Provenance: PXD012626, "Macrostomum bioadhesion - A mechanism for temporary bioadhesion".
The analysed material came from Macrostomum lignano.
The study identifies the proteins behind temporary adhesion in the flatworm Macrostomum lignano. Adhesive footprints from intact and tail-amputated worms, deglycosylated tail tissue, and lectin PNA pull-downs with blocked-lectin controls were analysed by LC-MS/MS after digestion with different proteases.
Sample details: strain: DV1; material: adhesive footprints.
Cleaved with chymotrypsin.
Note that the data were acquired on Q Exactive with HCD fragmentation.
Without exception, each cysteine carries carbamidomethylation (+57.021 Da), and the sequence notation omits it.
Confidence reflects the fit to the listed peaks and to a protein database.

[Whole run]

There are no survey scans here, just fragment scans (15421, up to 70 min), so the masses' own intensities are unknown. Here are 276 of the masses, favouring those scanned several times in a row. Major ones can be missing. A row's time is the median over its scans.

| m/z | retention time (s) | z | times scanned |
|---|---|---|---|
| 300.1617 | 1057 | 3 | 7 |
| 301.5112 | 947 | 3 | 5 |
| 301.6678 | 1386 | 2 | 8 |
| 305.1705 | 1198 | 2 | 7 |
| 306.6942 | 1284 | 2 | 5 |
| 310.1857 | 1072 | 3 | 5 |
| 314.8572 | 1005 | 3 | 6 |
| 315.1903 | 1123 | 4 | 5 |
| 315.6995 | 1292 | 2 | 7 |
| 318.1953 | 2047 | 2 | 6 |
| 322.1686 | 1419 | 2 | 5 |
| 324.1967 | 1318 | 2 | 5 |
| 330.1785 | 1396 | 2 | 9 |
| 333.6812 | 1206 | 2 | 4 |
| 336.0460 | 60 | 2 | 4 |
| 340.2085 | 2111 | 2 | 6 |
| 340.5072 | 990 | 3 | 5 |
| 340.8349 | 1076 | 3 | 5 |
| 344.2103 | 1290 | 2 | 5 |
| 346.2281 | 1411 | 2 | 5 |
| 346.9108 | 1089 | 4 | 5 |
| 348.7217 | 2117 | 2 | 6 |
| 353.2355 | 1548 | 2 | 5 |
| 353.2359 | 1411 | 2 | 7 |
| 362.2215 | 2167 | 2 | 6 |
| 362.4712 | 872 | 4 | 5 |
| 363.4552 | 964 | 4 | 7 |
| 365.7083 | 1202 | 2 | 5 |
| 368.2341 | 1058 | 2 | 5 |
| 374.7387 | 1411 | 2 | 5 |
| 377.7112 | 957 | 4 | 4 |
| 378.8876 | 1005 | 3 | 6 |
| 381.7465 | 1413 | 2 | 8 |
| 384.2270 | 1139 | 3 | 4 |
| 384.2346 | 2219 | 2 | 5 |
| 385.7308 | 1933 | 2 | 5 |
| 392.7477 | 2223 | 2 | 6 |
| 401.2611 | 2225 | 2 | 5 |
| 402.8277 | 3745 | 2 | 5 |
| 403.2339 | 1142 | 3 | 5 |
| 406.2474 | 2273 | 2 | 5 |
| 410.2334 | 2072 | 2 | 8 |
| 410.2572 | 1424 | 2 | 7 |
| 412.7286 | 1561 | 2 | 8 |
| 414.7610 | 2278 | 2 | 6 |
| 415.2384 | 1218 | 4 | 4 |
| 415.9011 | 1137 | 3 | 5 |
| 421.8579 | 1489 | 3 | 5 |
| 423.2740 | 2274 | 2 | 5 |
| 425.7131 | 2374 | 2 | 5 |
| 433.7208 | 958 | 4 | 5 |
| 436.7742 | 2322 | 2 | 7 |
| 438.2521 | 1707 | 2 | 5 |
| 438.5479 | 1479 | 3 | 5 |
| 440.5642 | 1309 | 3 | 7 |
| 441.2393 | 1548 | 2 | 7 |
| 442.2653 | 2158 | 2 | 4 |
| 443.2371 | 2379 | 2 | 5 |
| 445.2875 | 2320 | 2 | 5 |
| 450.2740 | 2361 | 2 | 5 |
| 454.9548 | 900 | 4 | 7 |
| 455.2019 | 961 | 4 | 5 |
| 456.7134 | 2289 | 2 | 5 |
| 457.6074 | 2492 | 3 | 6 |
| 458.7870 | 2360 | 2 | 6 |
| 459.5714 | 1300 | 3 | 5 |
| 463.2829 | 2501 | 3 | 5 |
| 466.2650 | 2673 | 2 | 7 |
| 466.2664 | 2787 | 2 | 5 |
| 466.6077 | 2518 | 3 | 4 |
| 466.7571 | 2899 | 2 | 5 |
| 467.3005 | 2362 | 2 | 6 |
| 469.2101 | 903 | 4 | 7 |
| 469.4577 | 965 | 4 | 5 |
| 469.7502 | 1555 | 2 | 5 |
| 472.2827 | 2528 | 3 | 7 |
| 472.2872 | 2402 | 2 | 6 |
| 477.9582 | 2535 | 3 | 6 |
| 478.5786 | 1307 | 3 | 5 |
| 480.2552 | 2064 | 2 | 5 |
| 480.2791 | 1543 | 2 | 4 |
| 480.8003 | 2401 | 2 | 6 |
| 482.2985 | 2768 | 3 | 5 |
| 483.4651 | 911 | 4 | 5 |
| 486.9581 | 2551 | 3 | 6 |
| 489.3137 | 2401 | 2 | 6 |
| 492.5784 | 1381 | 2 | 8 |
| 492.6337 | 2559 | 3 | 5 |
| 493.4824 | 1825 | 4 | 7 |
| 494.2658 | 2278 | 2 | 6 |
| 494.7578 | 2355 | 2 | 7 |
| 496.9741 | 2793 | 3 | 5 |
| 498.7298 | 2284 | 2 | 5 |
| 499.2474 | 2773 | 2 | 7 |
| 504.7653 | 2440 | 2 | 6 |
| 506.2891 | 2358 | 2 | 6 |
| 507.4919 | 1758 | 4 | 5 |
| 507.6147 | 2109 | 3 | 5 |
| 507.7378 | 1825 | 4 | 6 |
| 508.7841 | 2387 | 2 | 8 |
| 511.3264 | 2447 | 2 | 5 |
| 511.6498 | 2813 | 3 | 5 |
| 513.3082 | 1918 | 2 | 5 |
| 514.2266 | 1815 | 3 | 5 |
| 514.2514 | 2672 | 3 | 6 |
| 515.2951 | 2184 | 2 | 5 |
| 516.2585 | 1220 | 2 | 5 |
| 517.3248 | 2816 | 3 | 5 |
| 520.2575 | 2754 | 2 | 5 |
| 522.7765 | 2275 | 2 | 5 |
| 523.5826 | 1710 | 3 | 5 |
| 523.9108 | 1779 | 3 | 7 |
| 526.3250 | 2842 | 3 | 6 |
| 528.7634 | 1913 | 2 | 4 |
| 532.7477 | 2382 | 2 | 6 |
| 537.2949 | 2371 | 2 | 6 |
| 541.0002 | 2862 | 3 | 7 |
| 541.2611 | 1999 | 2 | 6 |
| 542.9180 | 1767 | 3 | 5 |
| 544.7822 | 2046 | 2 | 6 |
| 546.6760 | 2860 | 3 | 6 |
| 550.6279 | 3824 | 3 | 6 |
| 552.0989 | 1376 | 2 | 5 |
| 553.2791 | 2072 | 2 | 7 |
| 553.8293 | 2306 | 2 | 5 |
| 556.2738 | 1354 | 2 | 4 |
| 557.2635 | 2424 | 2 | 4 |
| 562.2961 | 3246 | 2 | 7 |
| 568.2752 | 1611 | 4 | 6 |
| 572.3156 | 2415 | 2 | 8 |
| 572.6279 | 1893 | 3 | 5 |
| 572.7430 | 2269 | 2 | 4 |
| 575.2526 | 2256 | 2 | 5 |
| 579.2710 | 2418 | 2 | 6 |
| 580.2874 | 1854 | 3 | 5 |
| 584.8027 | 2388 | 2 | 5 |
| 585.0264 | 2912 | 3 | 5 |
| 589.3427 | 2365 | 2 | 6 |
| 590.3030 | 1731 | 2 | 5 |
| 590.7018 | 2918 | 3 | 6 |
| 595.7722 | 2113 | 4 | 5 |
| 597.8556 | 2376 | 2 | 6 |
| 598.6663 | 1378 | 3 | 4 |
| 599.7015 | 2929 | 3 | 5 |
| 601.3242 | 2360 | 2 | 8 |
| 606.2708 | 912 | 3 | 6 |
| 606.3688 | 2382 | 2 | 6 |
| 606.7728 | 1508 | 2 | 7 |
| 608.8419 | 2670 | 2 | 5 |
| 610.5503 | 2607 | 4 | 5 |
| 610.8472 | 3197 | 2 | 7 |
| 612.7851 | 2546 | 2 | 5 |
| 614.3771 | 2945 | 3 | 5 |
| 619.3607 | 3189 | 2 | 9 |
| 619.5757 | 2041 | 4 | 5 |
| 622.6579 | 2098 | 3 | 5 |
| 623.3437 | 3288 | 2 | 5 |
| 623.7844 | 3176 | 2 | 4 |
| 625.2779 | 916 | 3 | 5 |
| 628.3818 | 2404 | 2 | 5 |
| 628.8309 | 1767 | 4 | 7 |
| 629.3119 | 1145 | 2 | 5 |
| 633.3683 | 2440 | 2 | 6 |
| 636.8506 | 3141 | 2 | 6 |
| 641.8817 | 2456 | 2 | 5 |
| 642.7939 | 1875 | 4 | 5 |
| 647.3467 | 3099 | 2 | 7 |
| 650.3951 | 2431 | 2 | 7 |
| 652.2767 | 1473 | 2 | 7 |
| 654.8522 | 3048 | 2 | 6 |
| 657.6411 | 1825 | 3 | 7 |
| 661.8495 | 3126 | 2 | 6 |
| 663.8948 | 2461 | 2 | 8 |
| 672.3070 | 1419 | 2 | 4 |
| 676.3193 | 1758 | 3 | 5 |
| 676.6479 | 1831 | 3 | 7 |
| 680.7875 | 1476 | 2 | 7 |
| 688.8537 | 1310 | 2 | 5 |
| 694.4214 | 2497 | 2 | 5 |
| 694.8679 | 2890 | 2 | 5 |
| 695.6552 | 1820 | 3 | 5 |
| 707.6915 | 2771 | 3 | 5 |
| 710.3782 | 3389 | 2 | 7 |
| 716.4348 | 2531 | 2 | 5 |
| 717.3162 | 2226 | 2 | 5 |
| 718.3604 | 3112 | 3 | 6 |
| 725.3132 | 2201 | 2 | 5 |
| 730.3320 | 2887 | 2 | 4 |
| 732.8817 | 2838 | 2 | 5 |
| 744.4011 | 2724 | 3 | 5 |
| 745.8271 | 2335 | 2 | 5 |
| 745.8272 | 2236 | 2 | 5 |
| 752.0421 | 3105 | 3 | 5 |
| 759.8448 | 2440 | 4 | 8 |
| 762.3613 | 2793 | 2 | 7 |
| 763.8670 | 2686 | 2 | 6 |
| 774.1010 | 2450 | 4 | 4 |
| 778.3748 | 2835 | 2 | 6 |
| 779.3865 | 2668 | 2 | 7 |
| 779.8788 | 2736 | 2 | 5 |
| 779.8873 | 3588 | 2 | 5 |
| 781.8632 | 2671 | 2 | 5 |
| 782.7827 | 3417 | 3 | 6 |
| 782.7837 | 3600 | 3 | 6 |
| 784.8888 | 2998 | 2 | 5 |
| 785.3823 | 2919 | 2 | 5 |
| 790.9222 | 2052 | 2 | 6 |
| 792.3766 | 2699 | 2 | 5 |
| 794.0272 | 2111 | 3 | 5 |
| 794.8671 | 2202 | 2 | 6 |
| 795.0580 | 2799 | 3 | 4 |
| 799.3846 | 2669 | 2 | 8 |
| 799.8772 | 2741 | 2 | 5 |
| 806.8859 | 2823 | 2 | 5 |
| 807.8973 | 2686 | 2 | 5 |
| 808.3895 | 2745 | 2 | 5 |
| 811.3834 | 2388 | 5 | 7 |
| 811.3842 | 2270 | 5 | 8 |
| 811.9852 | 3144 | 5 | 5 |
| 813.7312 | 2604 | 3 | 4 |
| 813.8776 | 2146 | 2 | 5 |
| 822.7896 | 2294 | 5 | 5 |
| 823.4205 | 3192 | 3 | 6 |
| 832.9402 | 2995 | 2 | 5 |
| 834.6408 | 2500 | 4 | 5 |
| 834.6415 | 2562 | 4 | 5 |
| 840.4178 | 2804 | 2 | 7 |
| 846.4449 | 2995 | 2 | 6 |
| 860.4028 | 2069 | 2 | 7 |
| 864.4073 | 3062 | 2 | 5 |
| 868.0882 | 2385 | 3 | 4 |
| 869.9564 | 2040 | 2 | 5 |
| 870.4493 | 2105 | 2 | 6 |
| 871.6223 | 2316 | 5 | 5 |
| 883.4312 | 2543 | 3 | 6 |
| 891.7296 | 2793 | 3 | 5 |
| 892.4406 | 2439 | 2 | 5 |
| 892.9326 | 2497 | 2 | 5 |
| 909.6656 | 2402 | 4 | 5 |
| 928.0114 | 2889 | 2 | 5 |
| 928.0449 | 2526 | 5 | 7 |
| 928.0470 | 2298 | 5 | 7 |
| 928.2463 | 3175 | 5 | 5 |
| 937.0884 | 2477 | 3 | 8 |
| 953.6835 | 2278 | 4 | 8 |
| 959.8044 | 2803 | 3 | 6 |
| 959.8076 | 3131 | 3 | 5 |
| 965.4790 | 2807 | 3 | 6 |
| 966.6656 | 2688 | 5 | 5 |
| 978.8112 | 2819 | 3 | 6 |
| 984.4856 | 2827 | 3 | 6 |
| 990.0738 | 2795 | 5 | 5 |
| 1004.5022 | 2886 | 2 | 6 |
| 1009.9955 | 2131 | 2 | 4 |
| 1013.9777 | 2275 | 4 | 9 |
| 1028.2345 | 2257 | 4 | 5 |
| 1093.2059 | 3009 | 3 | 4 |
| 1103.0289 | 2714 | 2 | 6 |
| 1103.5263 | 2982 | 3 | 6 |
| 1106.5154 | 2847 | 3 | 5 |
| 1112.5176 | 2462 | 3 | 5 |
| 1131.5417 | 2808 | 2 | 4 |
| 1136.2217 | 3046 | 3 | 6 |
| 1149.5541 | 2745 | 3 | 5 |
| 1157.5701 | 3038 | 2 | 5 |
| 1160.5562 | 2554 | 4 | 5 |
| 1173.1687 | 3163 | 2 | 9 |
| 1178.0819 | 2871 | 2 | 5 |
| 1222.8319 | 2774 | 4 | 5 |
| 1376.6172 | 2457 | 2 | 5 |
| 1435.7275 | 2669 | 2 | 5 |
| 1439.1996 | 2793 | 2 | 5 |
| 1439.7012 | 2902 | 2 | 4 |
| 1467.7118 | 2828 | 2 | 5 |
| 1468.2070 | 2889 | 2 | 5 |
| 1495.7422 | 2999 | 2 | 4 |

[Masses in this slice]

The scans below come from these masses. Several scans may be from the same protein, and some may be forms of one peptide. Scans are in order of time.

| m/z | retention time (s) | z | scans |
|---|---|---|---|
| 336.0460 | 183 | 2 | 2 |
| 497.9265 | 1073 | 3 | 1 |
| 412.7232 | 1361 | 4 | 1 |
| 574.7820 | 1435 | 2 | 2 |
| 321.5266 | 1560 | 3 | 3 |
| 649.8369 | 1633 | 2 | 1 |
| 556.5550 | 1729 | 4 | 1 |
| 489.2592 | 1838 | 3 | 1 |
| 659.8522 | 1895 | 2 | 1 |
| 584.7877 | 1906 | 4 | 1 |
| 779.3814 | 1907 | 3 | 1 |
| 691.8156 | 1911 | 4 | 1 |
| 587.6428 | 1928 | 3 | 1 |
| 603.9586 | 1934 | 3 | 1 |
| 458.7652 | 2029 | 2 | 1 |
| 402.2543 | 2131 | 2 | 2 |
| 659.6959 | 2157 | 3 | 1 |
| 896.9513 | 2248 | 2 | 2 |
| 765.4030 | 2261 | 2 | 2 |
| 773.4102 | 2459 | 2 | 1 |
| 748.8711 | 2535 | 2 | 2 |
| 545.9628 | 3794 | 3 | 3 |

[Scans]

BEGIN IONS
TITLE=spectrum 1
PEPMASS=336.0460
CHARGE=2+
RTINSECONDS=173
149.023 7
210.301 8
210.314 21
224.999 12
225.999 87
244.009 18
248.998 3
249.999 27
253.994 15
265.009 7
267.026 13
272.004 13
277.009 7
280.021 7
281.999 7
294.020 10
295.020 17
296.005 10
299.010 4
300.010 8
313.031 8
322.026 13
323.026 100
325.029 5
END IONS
Ranked matches: no peptide assigned

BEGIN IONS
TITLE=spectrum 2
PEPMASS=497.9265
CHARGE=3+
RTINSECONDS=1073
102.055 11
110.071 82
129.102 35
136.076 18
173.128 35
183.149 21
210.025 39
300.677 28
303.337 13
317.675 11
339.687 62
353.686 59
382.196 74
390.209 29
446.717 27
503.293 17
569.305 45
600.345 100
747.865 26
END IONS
Ranked matches: {"TVRPDHGEPIGRGT": "90%"}
Fragment matches: 390.209: y4 | 503.293: y5 | 600.345: y6 | 300.677: y6++ | 569.305: b5 | 353.686: b6++ | 382.196: b7++ | 446.717: b8++ | 102.055: y1-H2O | 173.128: a2 | 110.071: imm H

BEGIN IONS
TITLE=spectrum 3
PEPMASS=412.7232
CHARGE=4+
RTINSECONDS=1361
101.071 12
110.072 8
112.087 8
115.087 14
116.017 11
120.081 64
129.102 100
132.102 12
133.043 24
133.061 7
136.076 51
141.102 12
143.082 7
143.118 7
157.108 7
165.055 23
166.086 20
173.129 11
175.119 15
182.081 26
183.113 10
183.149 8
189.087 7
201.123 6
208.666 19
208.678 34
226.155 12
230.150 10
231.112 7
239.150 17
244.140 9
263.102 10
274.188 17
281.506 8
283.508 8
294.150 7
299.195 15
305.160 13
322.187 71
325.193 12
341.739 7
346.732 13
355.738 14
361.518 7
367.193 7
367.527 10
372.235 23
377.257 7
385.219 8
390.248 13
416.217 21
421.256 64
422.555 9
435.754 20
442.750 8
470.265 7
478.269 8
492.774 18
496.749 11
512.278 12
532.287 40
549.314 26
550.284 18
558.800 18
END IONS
Ranked matches: {"RSKPKICNDQVRF": "99%"}
Fragment matches: 166.086: y1 | 322.187: y2 | 421.256: y3 | 549.314: y4 | 244.140: b2 | 372.235: b3 | 299.195: b5++ | 355.738: b6++ | 435.754: b7++ | 492.774: b8++ | 550.284: b9++ | 367.193: b9+++ | 305.160: y2-NH3 | 532.287: y4-NH3 | 346.732: b6-H2O++ | 101.071: imm Q | 112.087: imm R-NH3 | 120.081: imm F | 133.043: imm C(cam) | 367.527: b9+++ isotope

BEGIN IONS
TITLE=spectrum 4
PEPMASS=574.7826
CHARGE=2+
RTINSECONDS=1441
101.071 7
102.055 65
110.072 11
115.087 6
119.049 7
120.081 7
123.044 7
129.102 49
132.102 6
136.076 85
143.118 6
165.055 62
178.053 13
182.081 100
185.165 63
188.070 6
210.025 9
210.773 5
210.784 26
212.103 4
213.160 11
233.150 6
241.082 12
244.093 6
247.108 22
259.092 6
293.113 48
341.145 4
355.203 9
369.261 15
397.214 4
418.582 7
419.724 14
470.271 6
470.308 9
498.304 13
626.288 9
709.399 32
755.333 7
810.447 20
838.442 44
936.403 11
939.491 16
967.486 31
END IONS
Ranked matches: {"VIREPNEEY": "95%"}
Fragment matches: 182.081: y1 | 936.403: y7 | 213.160: b2 | 369.261: b3 | 498.304: b4 | 709.399: b6 | 355.203: b6++ | 838.442: b7 | 419.724: b7++ | 967.486: b8 | 293.113: y2-H2O | 185.165: a2 | 470.308: a4 | 810.447: a7 | 939.491: a8 | 212.103: internal-PN | 241.082: internal-EE-H2O | 244.093: internal-NE | 259.092: internal-EE | 341.145: internal-EPN | 102.055: imm E | 136.076: imm Y

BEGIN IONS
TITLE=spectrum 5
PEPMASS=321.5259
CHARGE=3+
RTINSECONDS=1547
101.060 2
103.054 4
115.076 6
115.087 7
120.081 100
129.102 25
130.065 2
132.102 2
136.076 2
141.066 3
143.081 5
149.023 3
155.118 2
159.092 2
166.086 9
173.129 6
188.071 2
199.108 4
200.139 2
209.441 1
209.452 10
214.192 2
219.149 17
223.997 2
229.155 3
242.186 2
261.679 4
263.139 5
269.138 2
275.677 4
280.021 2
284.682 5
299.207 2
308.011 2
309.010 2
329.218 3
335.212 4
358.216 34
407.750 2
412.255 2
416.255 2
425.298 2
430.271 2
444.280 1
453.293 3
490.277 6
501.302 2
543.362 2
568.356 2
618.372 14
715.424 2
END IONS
Ranked matches: {"FVPKRAPF as its M+1 isotope": "99%"}
Fragment matches: 166.086: y1 | 263.139: y2 | 490.277: y4 | 618.372: y5 | 715.424: y6 | 358.216: y6++ | 407.750: y7++ | 219.149: a2 | 453.293: internal-PKRA | 120.081: imm F

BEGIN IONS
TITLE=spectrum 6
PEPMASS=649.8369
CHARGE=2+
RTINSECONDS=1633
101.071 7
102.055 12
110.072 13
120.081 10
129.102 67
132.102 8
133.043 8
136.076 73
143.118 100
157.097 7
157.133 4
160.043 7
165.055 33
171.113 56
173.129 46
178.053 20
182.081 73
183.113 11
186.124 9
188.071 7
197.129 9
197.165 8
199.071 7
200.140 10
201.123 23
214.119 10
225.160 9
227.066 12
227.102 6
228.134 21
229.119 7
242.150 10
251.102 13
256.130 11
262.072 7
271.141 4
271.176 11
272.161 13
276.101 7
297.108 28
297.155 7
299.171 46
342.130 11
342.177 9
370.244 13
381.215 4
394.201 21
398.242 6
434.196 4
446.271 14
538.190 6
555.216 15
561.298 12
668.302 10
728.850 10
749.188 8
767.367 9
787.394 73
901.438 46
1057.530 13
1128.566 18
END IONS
Ranked matches: {"AVAGVNPEDRSAL": "99%"}
Fragment matches: 132.102: y1 | 446.271: y4 | 561.298: y5 | 787.394: y7 | 394.201: y7++ | 901.438: y8 | 1057.530: y10 | 1128.566: y11 | 171.113: b2 | 242.150: b3 | 299.171: b4 | 398.242: b5 | 272.161: y3-H2O | 143.118: a2 | 271.176: a4 | 370.244: a5 | 228.134: internal-VAG | 271.141: internal-GVN | 342.130: internal-PED | 342.177: internal-AGVN | 102.055: imm E

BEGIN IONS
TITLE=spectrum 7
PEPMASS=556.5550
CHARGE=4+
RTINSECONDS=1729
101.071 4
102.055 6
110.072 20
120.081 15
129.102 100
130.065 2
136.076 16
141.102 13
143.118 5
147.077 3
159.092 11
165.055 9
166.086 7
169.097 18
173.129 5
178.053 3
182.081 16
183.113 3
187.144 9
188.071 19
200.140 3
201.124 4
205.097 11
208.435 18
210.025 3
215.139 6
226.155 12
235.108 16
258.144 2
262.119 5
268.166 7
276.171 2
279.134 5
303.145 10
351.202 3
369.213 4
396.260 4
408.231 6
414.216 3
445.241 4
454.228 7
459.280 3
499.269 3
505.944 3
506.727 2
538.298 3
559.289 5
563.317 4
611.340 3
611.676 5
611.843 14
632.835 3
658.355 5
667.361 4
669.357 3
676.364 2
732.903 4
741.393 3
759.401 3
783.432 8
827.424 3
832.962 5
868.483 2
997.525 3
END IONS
Ranked matches: {"DFKPAVTIEPKGISASKKSGY": "99%"}
Fragment matches: 182.081: y1 | 454.228: y4 | 669.357: y6 | 827.424: y8 | 414.216: y8++ | 997.525: y10 | 499.269: y10++ | 563.317: y11++ | 611.843: y12++ | 408.231: y12+++ | 676.364: y13++ | 732.903: y14++ | 783.432: y15++ | 832.962: y16++ | 868.483: y17++ | 611.676: y18+++ | 559.289: b5 | 658.355: b6 | 759.401: b7 | 667.361: y13-H2O++ | 741.393: b7-H2O | 235.108: a2 | 258.144: internal-GIS | 268.166: internal-PAV | 369.213: internal-PAVT | 396.260: internal-KPAV | 611.340: internal-PAVTIE | 102.055: imm E | 120.081: imm F | 136.076: imm Y

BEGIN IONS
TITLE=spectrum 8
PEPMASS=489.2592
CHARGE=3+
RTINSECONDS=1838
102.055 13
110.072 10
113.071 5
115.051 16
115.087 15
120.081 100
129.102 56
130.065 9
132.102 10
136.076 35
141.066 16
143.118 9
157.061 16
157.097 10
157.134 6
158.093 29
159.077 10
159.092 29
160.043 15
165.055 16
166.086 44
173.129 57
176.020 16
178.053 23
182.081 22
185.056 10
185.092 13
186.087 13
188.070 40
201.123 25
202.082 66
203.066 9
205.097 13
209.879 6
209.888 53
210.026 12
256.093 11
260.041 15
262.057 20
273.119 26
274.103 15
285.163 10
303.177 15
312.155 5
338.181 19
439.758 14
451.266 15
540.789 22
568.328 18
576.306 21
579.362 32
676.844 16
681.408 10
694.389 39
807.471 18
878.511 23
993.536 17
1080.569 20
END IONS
Ranked matches: {"ISNASDAIDKIRY": "50%", "ISNASDALDKIRY": "50%"}
Fragment matches, assuming the first: 182.081: y1 | 338.181: y2 | 451.266: y3 | 579.362: y4 | 694.389: y5 | 807.471: y6 | 878.511: y7 | 439.758: y7++ | 993.536: y8 | 1080.569: y9 | 540.789: y9++ | 576.306: y10++ | 676.844: y12++ | 201.123: b2 | 173.129: a2 | 256.093: internal-ASD-H2O | 273.119: internal-SNA | 274.103: internal-ASD | 136.076: imm Y

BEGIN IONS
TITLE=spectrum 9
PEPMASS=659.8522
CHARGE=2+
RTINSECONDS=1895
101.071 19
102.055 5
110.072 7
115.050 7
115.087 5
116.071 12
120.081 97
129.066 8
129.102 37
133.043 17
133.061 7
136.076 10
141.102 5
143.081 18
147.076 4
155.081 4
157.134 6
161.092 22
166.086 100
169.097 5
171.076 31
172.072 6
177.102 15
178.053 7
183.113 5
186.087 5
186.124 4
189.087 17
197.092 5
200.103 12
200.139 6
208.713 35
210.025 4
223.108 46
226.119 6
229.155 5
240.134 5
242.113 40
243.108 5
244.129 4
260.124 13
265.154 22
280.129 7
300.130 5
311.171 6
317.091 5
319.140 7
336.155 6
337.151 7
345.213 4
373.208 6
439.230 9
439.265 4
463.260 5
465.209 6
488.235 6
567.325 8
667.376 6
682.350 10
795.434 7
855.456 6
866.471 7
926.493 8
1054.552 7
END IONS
Ranked matches: {"STALDKPAAAQVF": "99%"}
Fragment matches: 166.086: y1 | 265.154: y2 | 189.087: b2 | 260.124: b3 | 373.208: b4 | 488.235: b5 | 855.456: b9 | 926.493: b10 | 1054.552: b11 | 171.076: b2-H2O | 242.113: b3-H2O | 161.092: a2 | 345.213: a4 | 115.087: internal-AA-CO | 141.102: internal-PA-CO | 143.081: internal-AA | 169.097: internal-PA | 200.103: internal-AQ | 240.134: internal-PAA | 244.129: internal-DK | 311.171: internal-PAAA | 439.230: internal-PAAAQ | 101.071: imm Q | 120.081: imm F

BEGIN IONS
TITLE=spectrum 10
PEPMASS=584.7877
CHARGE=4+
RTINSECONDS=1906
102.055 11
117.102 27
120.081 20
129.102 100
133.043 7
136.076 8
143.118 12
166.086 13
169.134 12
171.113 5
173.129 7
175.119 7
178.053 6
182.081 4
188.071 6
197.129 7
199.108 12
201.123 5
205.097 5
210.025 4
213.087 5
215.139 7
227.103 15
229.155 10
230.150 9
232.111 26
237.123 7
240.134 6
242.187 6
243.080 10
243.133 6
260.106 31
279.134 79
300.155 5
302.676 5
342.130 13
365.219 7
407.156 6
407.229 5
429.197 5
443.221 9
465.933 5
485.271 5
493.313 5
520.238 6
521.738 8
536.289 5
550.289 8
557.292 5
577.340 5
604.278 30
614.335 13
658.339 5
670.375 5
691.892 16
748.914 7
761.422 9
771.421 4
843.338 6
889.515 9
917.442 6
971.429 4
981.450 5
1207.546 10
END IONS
Ranked matches: {"VCVTKEGLELPEDEDEKKAF": "90%"}
Fragment matches: 166.086: y1 | 237.123: y2 | 365.219: y3 | 493.313: y4 | 981.450: y8 | 1207.546: y10 | 604.278: y10++ | 260.106: b2 | 302.676: y5-H2O++ | 232.111: a2 | 300.155: internal-EGL | 342.130: internal-PED | 429.197: internal-EGLE | 102.055: imm E | 120.081: imm F | 133.043: imm C(cam)

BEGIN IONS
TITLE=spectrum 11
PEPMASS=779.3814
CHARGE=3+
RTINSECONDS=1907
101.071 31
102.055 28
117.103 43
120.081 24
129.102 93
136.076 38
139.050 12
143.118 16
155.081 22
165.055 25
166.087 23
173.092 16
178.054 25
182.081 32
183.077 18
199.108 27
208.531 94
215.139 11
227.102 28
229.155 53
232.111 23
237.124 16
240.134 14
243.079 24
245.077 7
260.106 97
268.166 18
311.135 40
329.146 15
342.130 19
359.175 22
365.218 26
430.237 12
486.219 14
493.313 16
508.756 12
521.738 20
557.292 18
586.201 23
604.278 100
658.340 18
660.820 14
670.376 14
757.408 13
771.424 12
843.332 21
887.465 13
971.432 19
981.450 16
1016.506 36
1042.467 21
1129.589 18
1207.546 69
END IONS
The same neutral mass as scan 10, at another charge and at about the same time. Recurring here: that scan's b2, y1, y2, y3, y4, y8, y10 and y10++.
Ranked matches: {"VCVTKEGLELPEDEDEKKAF": "99%"}
Fragment matches: 166.087: y1 | 237.124: y2 | 365.218: y3 | 493.313: y4 | 981.450: y8 | 1207.546: y10 | 604.278: y10++ | 660.820: y11++ | 260.106: b2 | 359.175: b3 | 887.465: b8 | 1016.506: b9 | 508.756: b9++ | 1129.589: b10 | 232.111: a2 | 342.130: internal-PED | 586.201: internal-PEDED | 102.055: imm E | 120.081: imm F

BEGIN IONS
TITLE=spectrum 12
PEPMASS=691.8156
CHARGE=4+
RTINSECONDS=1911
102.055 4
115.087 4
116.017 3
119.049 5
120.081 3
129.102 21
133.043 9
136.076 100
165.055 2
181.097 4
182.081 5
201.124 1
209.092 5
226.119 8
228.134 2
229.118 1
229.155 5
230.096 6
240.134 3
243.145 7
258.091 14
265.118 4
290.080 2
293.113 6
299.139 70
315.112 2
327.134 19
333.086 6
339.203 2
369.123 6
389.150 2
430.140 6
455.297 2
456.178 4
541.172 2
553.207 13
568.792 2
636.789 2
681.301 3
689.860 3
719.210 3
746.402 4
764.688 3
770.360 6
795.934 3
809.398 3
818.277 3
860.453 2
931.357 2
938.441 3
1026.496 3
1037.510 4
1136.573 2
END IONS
Ranked matches: {"YYEPCGDCEVINKVVEKKPCNY": "99%"}
Fragment matches: 182.081: y1 | 553.207: y4 | 681.301: y5 | 809.398: y6 | 938.441: y7 | 1037.510: y8 | 1136.573: y9 | 568.792: y9++ | 689.860: y11++ | 746.402: y12++ | 795.934: y13++ | 860.453: y14++ | 1026.496: y17++ | 327.134: b2 | 456.178: b3 | 299.139: a2 | 201.124: internal-EV-CO | 228.134: internal-IN | 229.118: internal-EV | 230.096: internal-PC-CO | 243.145: internal-NK | 258.091: internal-PC | 265.118: internal-YE-CO | 290.080: internal-CE | 293.113: internal-YE | 315.112: internal-PCG | 333.086: internal-CGD | 389.150: internal-CEV | 430.140: internal-PCGD | 455.297: internal-VINK | 719.210: internal-PCGDCE | 102.055: imm E | 133.043: imm C(cam) | 136.076: imm Y

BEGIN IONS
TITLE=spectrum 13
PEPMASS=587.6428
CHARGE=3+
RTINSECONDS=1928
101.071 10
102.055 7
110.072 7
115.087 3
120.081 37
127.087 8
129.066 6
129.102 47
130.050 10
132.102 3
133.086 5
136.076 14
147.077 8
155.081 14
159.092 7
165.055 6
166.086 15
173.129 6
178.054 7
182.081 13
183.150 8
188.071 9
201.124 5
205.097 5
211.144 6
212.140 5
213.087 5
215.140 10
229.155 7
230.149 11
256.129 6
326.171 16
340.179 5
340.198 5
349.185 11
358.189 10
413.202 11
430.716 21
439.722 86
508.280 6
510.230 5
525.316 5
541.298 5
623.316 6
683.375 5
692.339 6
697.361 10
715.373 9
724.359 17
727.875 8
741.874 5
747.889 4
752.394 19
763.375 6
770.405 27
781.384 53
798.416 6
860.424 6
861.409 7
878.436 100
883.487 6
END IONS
Ranked matches: {"GATKPIDSLPGTIRGDY": "99%"}
Fragment matches: 182.081: y1 | 510.230: y4 | 623.316: y5 | 724.359: y6 | 781.384: y7 | 878.436: y8 | 439.722: y8++ | 129.066: b2 | 683.375: b7 | 770.405: b8 | 883.487: b9 | 763.375: y7-H2O | 860.424: y8-H2O | 861.409: y8-NH3 | 430.716: y8-H2O++ | 340.198: b4-H2O | 752.394: b8-H2O | 101.071: a2 | 127.087: internal-PG-CO | 155.081: internal-PG | 173.129: internal-SL-CO | 183.150: internal-PI-CO | 201.124: internal-SL | 211.144: internal-PI | 212.140: internal-TK-H2O | 215.140: internal-TI | 230.149: internal-TK | 256.129: internal-PGT | 326.171: internal-PID | 413.202: internal-PIDS | 525.316: internal-PGTIR | 136.076: imm Y

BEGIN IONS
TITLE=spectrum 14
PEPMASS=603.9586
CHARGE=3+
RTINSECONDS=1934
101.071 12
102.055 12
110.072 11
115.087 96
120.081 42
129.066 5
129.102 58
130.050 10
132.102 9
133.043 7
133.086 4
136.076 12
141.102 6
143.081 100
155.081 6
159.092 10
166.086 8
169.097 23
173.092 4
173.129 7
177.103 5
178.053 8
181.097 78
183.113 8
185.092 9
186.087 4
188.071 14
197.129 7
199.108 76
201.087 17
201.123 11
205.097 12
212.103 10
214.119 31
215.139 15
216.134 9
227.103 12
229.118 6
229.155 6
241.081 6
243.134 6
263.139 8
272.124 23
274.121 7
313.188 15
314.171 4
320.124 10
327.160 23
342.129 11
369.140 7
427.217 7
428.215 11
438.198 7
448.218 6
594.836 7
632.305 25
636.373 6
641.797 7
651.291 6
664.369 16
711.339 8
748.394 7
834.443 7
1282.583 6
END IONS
Ranked matches: {"AAAAEICASKGFPSKDW as its M+1 isotope": "90%"}
Fragment matches: 205.097: y1 | 320.124: y2 | 448.218: y3 | 632.305: y5 | 1282.583: y11 | 641.797: y11++ | 143.081: b2 | 214.119: b3 | 115.087: a2 | 272.124: internal-AAE | 313.188: internal-PSK | 314.171: internal-AEI | 428.215: internal-PSKD | 102.055: imm E | 120.081: imm F | 133.043: imm C(cam) | 159.092: imm W

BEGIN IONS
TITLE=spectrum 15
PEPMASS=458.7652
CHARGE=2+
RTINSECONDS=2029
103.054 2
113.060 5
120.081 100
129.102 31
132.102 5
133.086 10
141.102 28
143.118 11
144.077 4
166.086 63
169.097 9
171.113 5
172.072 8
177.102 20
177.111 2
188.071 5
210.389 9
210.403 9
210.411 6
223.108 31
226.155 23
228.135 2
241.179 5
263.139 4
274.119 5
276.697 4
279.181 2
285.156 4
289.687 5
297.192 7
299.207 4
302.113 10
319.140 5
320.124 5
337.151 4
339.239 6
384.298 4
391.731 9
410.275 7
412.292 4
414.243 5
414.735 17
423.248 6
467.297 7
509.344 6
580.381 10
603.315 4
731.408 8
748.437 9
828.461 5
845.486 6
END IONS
Ranked matches: {"APKIGINGF": "99%"}
Fragment matches: 166.086: y1 | 223.108: y2 | 337.151: y3 | 748.437: y7 | 845.486: y8 | 423.248: y8++ | 169.097: b2 | 297.192: b3 | 410.275: b4 | 467.297: b5 | 580.381: b6 | 319.140: y3-H2O | 320.124: y3-NH3 | 603.315: y6-NH3 | 731.408: y7-NH3 | 828.461: y8-NH3 | 414.735: y8-NH3++ | 279.181: b3-H2O | 141.102: a2 | 143.118: internal-IG-CO | 144.077: internal-NG-CO | 171.113: internal-IG | 172.072: internal-NG | 226.155: internal-PK | 228.135: internal-IN | 285.156: internal-GIN | 299.207: internal-KIG | 339.239: internal-PKI | 412.292: internal-KIGI | 509.344: internal-PKIGI | 120.081: imm F

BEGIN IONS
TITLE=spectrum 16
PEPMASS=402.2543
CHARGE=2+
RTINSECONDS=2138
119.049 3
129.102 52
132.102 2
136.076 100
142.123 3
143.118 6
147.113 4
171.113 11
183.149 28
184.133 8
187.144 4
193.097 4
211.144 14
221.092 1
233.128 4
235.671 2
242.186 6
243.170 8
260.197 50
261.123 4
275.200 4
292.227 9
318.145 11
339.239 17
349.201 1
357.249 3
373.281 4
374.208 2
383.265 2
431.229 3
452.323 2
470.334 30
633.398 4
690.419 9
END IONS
Ranked matches: {"IGYPIKL": "99%"}
Fragment matches: 132.102: y1 | 260.197: y2 | 373.281: y3 | 470.334: y4 | 235.671: y4++ | 633.398: y5 | 690.419: y6 | 171.113: b2 | 431.229: b4 | 242.186: y2-H2O | 243.170: y2-NH3 | 452.323: y4-H2O | 143.118: a2 | 183.149: internal-PI-CO | 193.097: internal-GY-CO | 211.144: internal-PI | 221.092: internal-GY | 233.128: internal-YP-CO | 261.123: internal-YP | 318.145: internal-GYP | 339.239: internal-PIK | 374.208: internal-YPI | 136.076: imm Y

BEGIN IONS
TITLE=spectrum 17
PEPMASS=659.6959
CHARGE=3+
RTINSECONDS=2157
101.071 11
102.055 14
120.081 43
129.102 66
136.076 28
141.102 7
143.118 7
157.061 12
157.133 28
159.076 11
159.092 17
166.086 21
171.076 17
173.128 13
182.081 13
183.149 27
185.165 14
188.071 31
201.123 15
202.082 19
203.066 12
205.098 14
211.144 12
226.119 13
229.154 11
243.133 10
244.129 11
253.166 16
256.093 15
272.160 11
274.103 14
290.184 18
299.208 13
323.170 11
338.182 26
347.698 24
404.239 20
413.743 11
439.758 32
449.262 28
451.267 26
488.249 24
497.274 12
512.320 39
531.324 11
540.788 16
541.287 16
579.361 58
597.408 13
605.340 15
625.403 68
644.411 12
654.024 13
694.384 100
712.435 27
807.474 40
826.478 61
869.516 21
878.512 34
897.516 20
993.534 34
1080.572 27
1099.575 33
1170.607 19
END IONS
Ranked matches: {"LRELISNASDAIDKIRY": "50%", "LRELISNASDALDKIRY": "50%"}
Fragment matches, assuming the first: 182.081: y1 | 338.182: y2 | 451.267: y3 | 579.361: y4 | 290.184: y4++ | 694.384: y5 | 347.698: y5++ | 807.474: y6 | 404.239: y6++ | 878.512: y7 | 439.758: y7++ | 993.534: y8 | 497.274: y8++ | 1080.572: y9 | 540.788: y9++ | 512.320: b4 | 625.403: b5 | 712.435: b6 | 826.478: b7 | 413.743: b7++ | 897.516: b8 | 449.262: b8++ | 1099.575: b10 | 1170.607: b11 | 253.166: b2-NH3 | 541.287: b10-H2O++ | 597.408: a5 | 869.516: a8 | 654.024: precursor-NH3+++ | 159.076: internal-AS | 173.128: internal-IS-CO | 201.123: internal-IS | 202.082: internal-SN | 203.066: internal-SD | 243.133: internal-EL | 244.129: internal-DK | 256.093: internal-ASD-H2O | 274.103: internal-ASD | 102.055: imm E | 136.076: imm Y

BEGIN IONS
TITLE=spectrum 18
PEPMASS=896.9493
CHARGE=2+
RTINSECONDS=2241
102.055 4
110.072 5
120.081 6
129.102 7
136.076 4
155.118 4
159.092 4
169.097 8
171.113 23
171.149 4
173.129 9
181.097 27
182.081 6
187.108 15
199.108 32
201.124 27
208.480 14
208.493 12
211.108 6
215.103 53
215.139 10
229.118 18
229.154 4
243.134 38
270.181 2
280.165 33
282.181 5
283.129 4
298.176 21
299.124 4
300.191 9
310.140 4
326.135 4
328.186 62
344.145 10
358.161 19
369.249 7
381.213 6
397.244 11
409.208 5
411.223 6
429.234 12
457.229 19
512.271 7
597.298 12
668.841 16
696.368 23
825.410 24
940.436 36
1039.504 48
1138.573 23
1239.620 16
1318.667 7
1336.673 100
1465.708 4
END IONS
Ranked matches: {"VDLEPTVVDEVRTGTY": "99%"}
Fragment matches: 182.081: y1 | 283.129: y2 | 597.298: y5 | 696.368: y6 | 825.410: y7 | 940.436: y8 | 1039.504: y9 | 1138.573: y10 | 1239.620: y11 | 1336.673: y12 | 668.841: y12++ | 1465.708: y13 | 215.103: b2 | 328.186: b3 | 457.229: b4 | 1318.667: y12-H2O | 187.108: a2 | 300.191: a3 | 429.234: a4 | 171.113: internal-PT-CO | 173.129: internal-TV-CO | 181.097: internal-PT-H2O | 199.108: internal-PT | 201.124: internal-TV | 215.139: internal-LE-CO | 229.118: internal-DL | 243.134: internal-LE | 280.165: internal-PTV-H2O | 298.176: internal-PTV | 326.135: internal-VDE-H2O | 344.145: internal-VDE | 358.161: internal-DLE | 397.244: internal-PTVV | 512.271: internal-PTVVD | 102.055: imm E | 136.076: imm Y

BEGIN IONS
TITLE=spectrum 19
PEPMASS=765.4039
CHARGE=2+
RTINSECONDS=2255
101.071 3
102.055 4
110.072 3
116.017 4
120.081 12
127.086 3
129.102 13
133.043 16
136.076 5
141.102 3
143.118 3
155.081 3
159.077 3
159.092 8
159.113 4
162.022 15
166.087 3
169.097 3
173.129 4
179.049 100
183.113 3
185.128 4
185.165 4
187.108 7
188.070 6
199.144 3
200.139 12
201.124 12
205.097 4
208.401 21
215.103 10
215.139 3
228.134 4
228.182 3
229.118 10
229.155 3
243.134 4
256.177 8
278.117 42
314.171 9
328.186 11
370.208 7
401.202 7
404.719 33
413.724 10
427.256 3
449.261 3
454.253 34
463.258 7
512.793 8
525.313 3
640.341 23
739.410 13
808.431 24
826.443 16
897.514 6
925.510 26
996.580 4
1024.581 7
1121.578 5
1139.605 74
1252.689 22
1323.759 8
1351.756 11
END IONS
Ranked matches: {"RVPTADVSVVDLVC": "99%"}
Fragment matches: 179.049: y1 | 278.117: y2 | 256.177: b2 | 525.313: b5 | 640.341: b6 | 739.410: b7 | 370.208: b7++ | 826.443: b8 | 413.724: b8++ | 925.510: b9 | 463.258: b9++ | 1024.581: b10 | 512.793: b10++ | 1139.605: b11 | 1252.689: b12 | 1351.756: b13 | 808.431: b8-H2O | 404.719: b8-H2O++ | 454.253: b9-H2O++ | 228.182: a2 | 897.514: a9 | 996.580: a10 | 1323.759: a13 | 159.113: internal-VS-CO | 169.097: internal-VS-H2O | 187.108: internal-VS | 199.144: internal-VV | 201.124: internal-DL-CO | 215.103: internal-DV | 229.118: internal-DL | 314.171: internal-VVD | 328.186: internal-VDL | 401.202: internal-DVSV | 427.256: internal-VVDL | 133.043: imm C(cam)

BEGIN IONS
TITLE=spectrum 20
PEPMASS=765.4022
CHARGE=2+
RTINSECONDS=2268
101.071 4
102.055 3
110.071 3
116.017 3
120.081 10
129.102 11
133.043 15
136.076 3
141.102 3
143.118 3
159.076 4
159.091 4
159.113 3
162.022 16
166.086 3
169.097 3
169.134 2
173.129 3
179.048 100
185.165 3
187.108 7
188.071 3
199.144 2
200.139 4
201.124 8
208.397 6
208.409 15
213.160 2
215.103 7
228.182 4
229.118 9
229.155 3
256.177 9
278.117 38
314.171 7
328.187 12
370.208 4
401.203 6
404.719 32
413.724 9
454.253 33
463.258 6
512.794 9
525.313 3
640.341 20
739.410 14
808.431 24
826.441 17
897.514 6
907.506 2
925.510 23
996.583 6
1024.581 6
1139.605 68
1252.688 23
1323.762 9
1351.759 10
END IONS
Same precursor as scan 19 and at about the same time. Recurring here: that scan's b9++, b10, b10++, b11, b12, b13, y1 and y2.
Ranked matches: {"RVPTADVSVVDLVC": "99%"}
Fragment matches: 179.048: y1 | 278.117: y2 | 256.177: b2 | 525.313: b5 | 640.341: b6 | 739.410: b7 | 370.208: b7++ | 826.441: b8 | 413.724: b8++ | 925.510: b9 | 463.258: b9++ | 1024.581: b10 | 512.794: b10++ | 1139.605: b11 | 1252.688: b12 | 1351.759: b13 | 808.431: b8-H2O | 404.719: b8-H2O++ | 907.506: b9-H2O | 454.253: b9-H2O++ | 228.182: a2 | 897.514: a9 | 996.583: a10 | 1323.762: a13 | 159.113: internal-VS-CO | 169.097: internal-VS-H2O | 185.165: internal-LV-CO | 187.108: internal-VS | 199.144: internal-VV | 201.124: internal-DL-CO | 213.160: internal-LV | 215.103: internal-DV | 229.118: internal-DL | 314.171: internal-VVD | 328.187: internal-VDL | 401.203: internal-DVSV | 133.043: imm C(cam)

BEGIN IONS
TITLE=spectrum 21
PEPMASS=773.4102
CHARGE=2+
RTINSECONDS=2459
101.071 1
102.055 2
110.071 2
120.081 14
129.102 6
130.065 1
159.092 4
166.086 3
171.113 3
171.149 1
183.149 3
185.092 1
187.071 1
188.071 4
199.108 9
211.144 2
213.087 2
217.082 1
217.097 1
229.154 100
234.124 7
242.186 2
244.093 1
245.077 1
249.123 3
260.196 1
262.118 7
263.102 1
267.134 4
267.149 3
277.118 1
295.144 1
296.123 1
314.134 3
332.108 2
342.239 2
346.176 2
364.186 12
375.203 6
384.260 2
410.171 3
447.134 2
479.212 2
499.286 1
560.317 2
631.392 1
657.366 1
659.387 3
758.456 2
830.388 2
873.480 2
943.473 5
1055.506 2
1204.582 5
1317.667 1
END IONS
Ranked matches: {"NFIKGVVDSEDLPL": "99%"}
Fragment matches: 229.154: y2 | 342.239: y3 | 262.118: b2 | 375.203: b3 | 560.317: b5 | 659.387: b6 | 758.456: b7 | 873.480: b8 | 1204.582: b11 | 1317.667: b12 | 211.144: y2-H2O | 234.124: a2 | 631.392: a6 | 217.082: internal-SE | 242.186: internal-IK | 245.077: internal-ED | 332.108: internal-DSE | 384.260: internal-KGVV | 447.134: internal-DSED | 102.055: imm E | 120.081: imm F

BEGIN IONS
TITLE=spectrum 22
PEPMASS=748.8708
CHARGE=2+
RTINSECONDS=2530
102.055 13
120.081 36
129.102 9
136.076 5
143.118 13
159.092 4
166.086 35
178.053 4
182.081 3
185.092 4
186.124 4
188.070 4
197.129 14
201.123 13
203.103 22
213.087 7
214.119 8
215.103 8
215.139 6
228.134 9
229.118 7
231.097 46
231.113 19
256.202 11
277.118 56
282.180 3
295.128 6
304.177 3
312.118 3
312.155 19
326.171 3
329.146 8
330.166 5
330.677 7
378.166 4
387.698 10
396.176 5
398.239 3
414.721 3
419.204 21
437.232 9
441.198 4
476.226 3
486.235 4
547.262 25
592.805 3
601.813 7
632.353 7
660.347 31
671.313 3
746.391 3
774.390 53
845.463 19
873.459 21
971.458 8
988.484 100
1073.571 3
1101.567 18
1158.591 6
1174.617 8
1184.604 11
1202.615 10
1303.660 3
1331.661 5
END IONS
Ranked matches: {"RFDGALNVDLTEF": "99%"}
Fragment matches: 166.086: y1 | 295.128: y2 | 396.176: y3 | 304.177: b2 | 419.204: b3 | 476.226: b4 | 547.262: b5 | 660.347: b6 | 330.677: b6++ | 774.390: b7 | 387.698: b7++ | 873.459: b8 | 437.232: b8++ | 988.484: b9 | 1101.567: b10 | 1202.615: b11 | 601.813: b11++ | 1331.661: b12 | 277.118: y2-H2O | 378.166: y3-H2O | 971.458: b9-NH3 | 486.235: b9-NH3++ | 1184.604: b11-H2O | 592.805: b11-H2O++ | 632.353: a6 | 746.391: a7 | 845.463: a8 | 1073.571: a10 | 1174.617: a11 | 1303.660: a12 | 186.124: internal-NV-CO | 197.129: internal-LT-H2O | 201.123: internal-DL-CO | 203.103: internal-TE-CO | 213.087: internal-TE-H2O | 214.119: internal-NV | 215.103: internal-VD | 215.139: internal-LT | 228.134: internal-LN | 229.118: internal-DL | 231.097: internal-TE | 312.155: internal-DLT-H2O | 329.146: internal-NVD | 330.166: internal-DLT | 398.239: internal-ALNV | 102.055: imm E | 120.081: imm F

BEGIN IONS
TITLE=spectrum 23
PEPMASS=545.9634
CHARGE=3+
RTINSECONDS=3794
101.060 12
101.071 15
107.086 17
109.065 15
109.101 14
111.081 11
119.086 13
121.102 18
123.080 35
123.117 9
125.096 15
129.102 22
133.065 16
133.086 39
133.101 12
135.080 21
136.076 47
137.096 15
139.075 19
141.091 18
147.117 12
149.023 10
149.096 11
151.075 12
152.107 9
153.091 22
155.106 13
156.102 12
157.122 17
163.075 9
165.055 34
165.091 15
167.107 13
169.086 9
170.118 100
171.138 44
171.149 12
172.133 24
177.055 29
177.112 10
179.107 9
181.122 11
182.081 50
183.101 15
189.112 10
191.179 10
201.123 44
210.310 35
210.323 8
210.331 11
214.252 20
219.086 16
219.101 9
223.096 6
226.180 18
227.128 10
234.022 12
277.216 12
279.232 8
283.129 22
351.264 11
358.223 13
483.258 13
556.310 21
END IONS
Ranked matches: no confident match

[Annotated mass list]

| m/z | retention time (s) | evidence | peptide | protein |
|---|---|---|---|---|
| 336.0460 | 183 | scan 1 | unlabelled | - |
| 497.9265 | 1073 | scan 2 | TVRPDHGEPIGRGT | hsp90 |
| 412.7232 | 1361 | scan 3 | RSKPKICNDQVRF | VWFD domain-containing protein (A0A267H9D8) |
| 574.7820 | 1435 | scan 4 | VIREPNEEY | VWFD domain-containing protein (A0A267H9D8) |
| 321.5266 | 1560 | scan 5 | FVPKRAPF as its M+1 isotope | hsp90 |
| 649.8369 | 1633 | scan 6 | AVAGVNPEDRSAL | 60S ribosomal protein L7a (A0A267FBS2) |
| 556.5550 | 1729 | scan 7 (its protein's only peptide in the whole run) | DFKPAVTIEPKGISASKKSGY | VWFD domain-containing protein (A0A267ELT1) (rests on one peptide) |
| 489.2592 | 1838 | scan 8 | ISNASDAIDKIRY (I or L uncertain) | hsp90 |
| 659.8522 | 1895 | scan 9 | STALDKPAAAQVF | 60S ribosomal protein L7a (A0A267FBS2) |
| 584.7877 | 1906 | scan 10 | VCVTKEGLELPEDEDEKKAF | hsp90 |
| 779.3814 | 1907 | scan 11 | VCVTKEGLELPEDEDEKKAF | hsp90 |
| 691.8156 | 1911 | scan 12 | YYEPCGDCEVINKVVEKKPCNY | VWFD domain-containing protein (A0A267H9D8) |
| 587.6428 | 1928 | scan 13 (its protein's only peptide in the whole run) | GATKPIDSLPGTIRGDY | Nucleoside diphosphate kinase (A0A267FLE0) (rests on one peptide) |
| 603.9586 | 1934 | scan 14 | AAAAEICASKGFPSKDW as its M+1 isotope | VWFD domain-containing protein (A0A267H9D8) |
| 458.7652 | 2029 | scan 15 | APKIGINGF | Uncharacterized protein (A0A267F303) |
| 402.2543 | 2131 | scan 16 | IGYPIKL | hsp90 |
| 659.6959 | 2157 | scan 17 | LRELISNASDAIDKIRY (I or L uncertain) | hsp90 |
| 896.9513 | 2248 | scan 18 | VDLEPTVVDEVRTGTY | Tubulin alpha chain (A0A267EEU7) |
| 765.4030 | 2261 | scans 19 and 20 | RVPTADVSVVDLVC | Uncharacterized protein (A0A267F303) |
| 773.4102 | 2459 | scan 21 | NFIKGVVDSEDLPL | hsp90 |
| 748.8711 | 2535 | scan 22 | RFDGALNVDLTEF | Tubulin alpha chain (A0A267EEU7) |
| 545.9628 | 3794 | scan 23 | unlabelled | - |

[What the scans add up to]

- Scans 2, 5, 8, 10, 11, 16, 17 and 21: 7 peptides of Heat shock protein 90 (hsp90, A0A0M4HFL9). These scans cover residues 34-50, 160-173, 203-209, 328-335, 369-382 and 528-547 of its 720 residues.
- Scans 3, 4, 12 and 14: 4 peptides of VWFD domain-containing protein (BOX15_Mlig026472g1, A0A267H9D8). These scans cover residues 335-351, 541-562, 819-827 and 1612-1624 of its 3797 residues.
- Scans 6 and 9: 2 peptides of 60S ribosomal protein L7a (BOX15_Mlig021648g1, A0A267FBS2). These scans cover residues 88-100 and 207-219 of its 270 residues.
- Scans 15, 19 and 20: 2 peptides of Uncharacterized protein (BOX15_Mlig029440g2, A0A267F303). These scans cover residues 2-10 and 234-247 of its 337 residues.
- Scans 18 and 22: 2 peptides of Tubulin alpha chain (BOX15_Mlig020414g1, A0A267EEU7). These scans cover residues 68-83 and 243-255 of its 451 residues.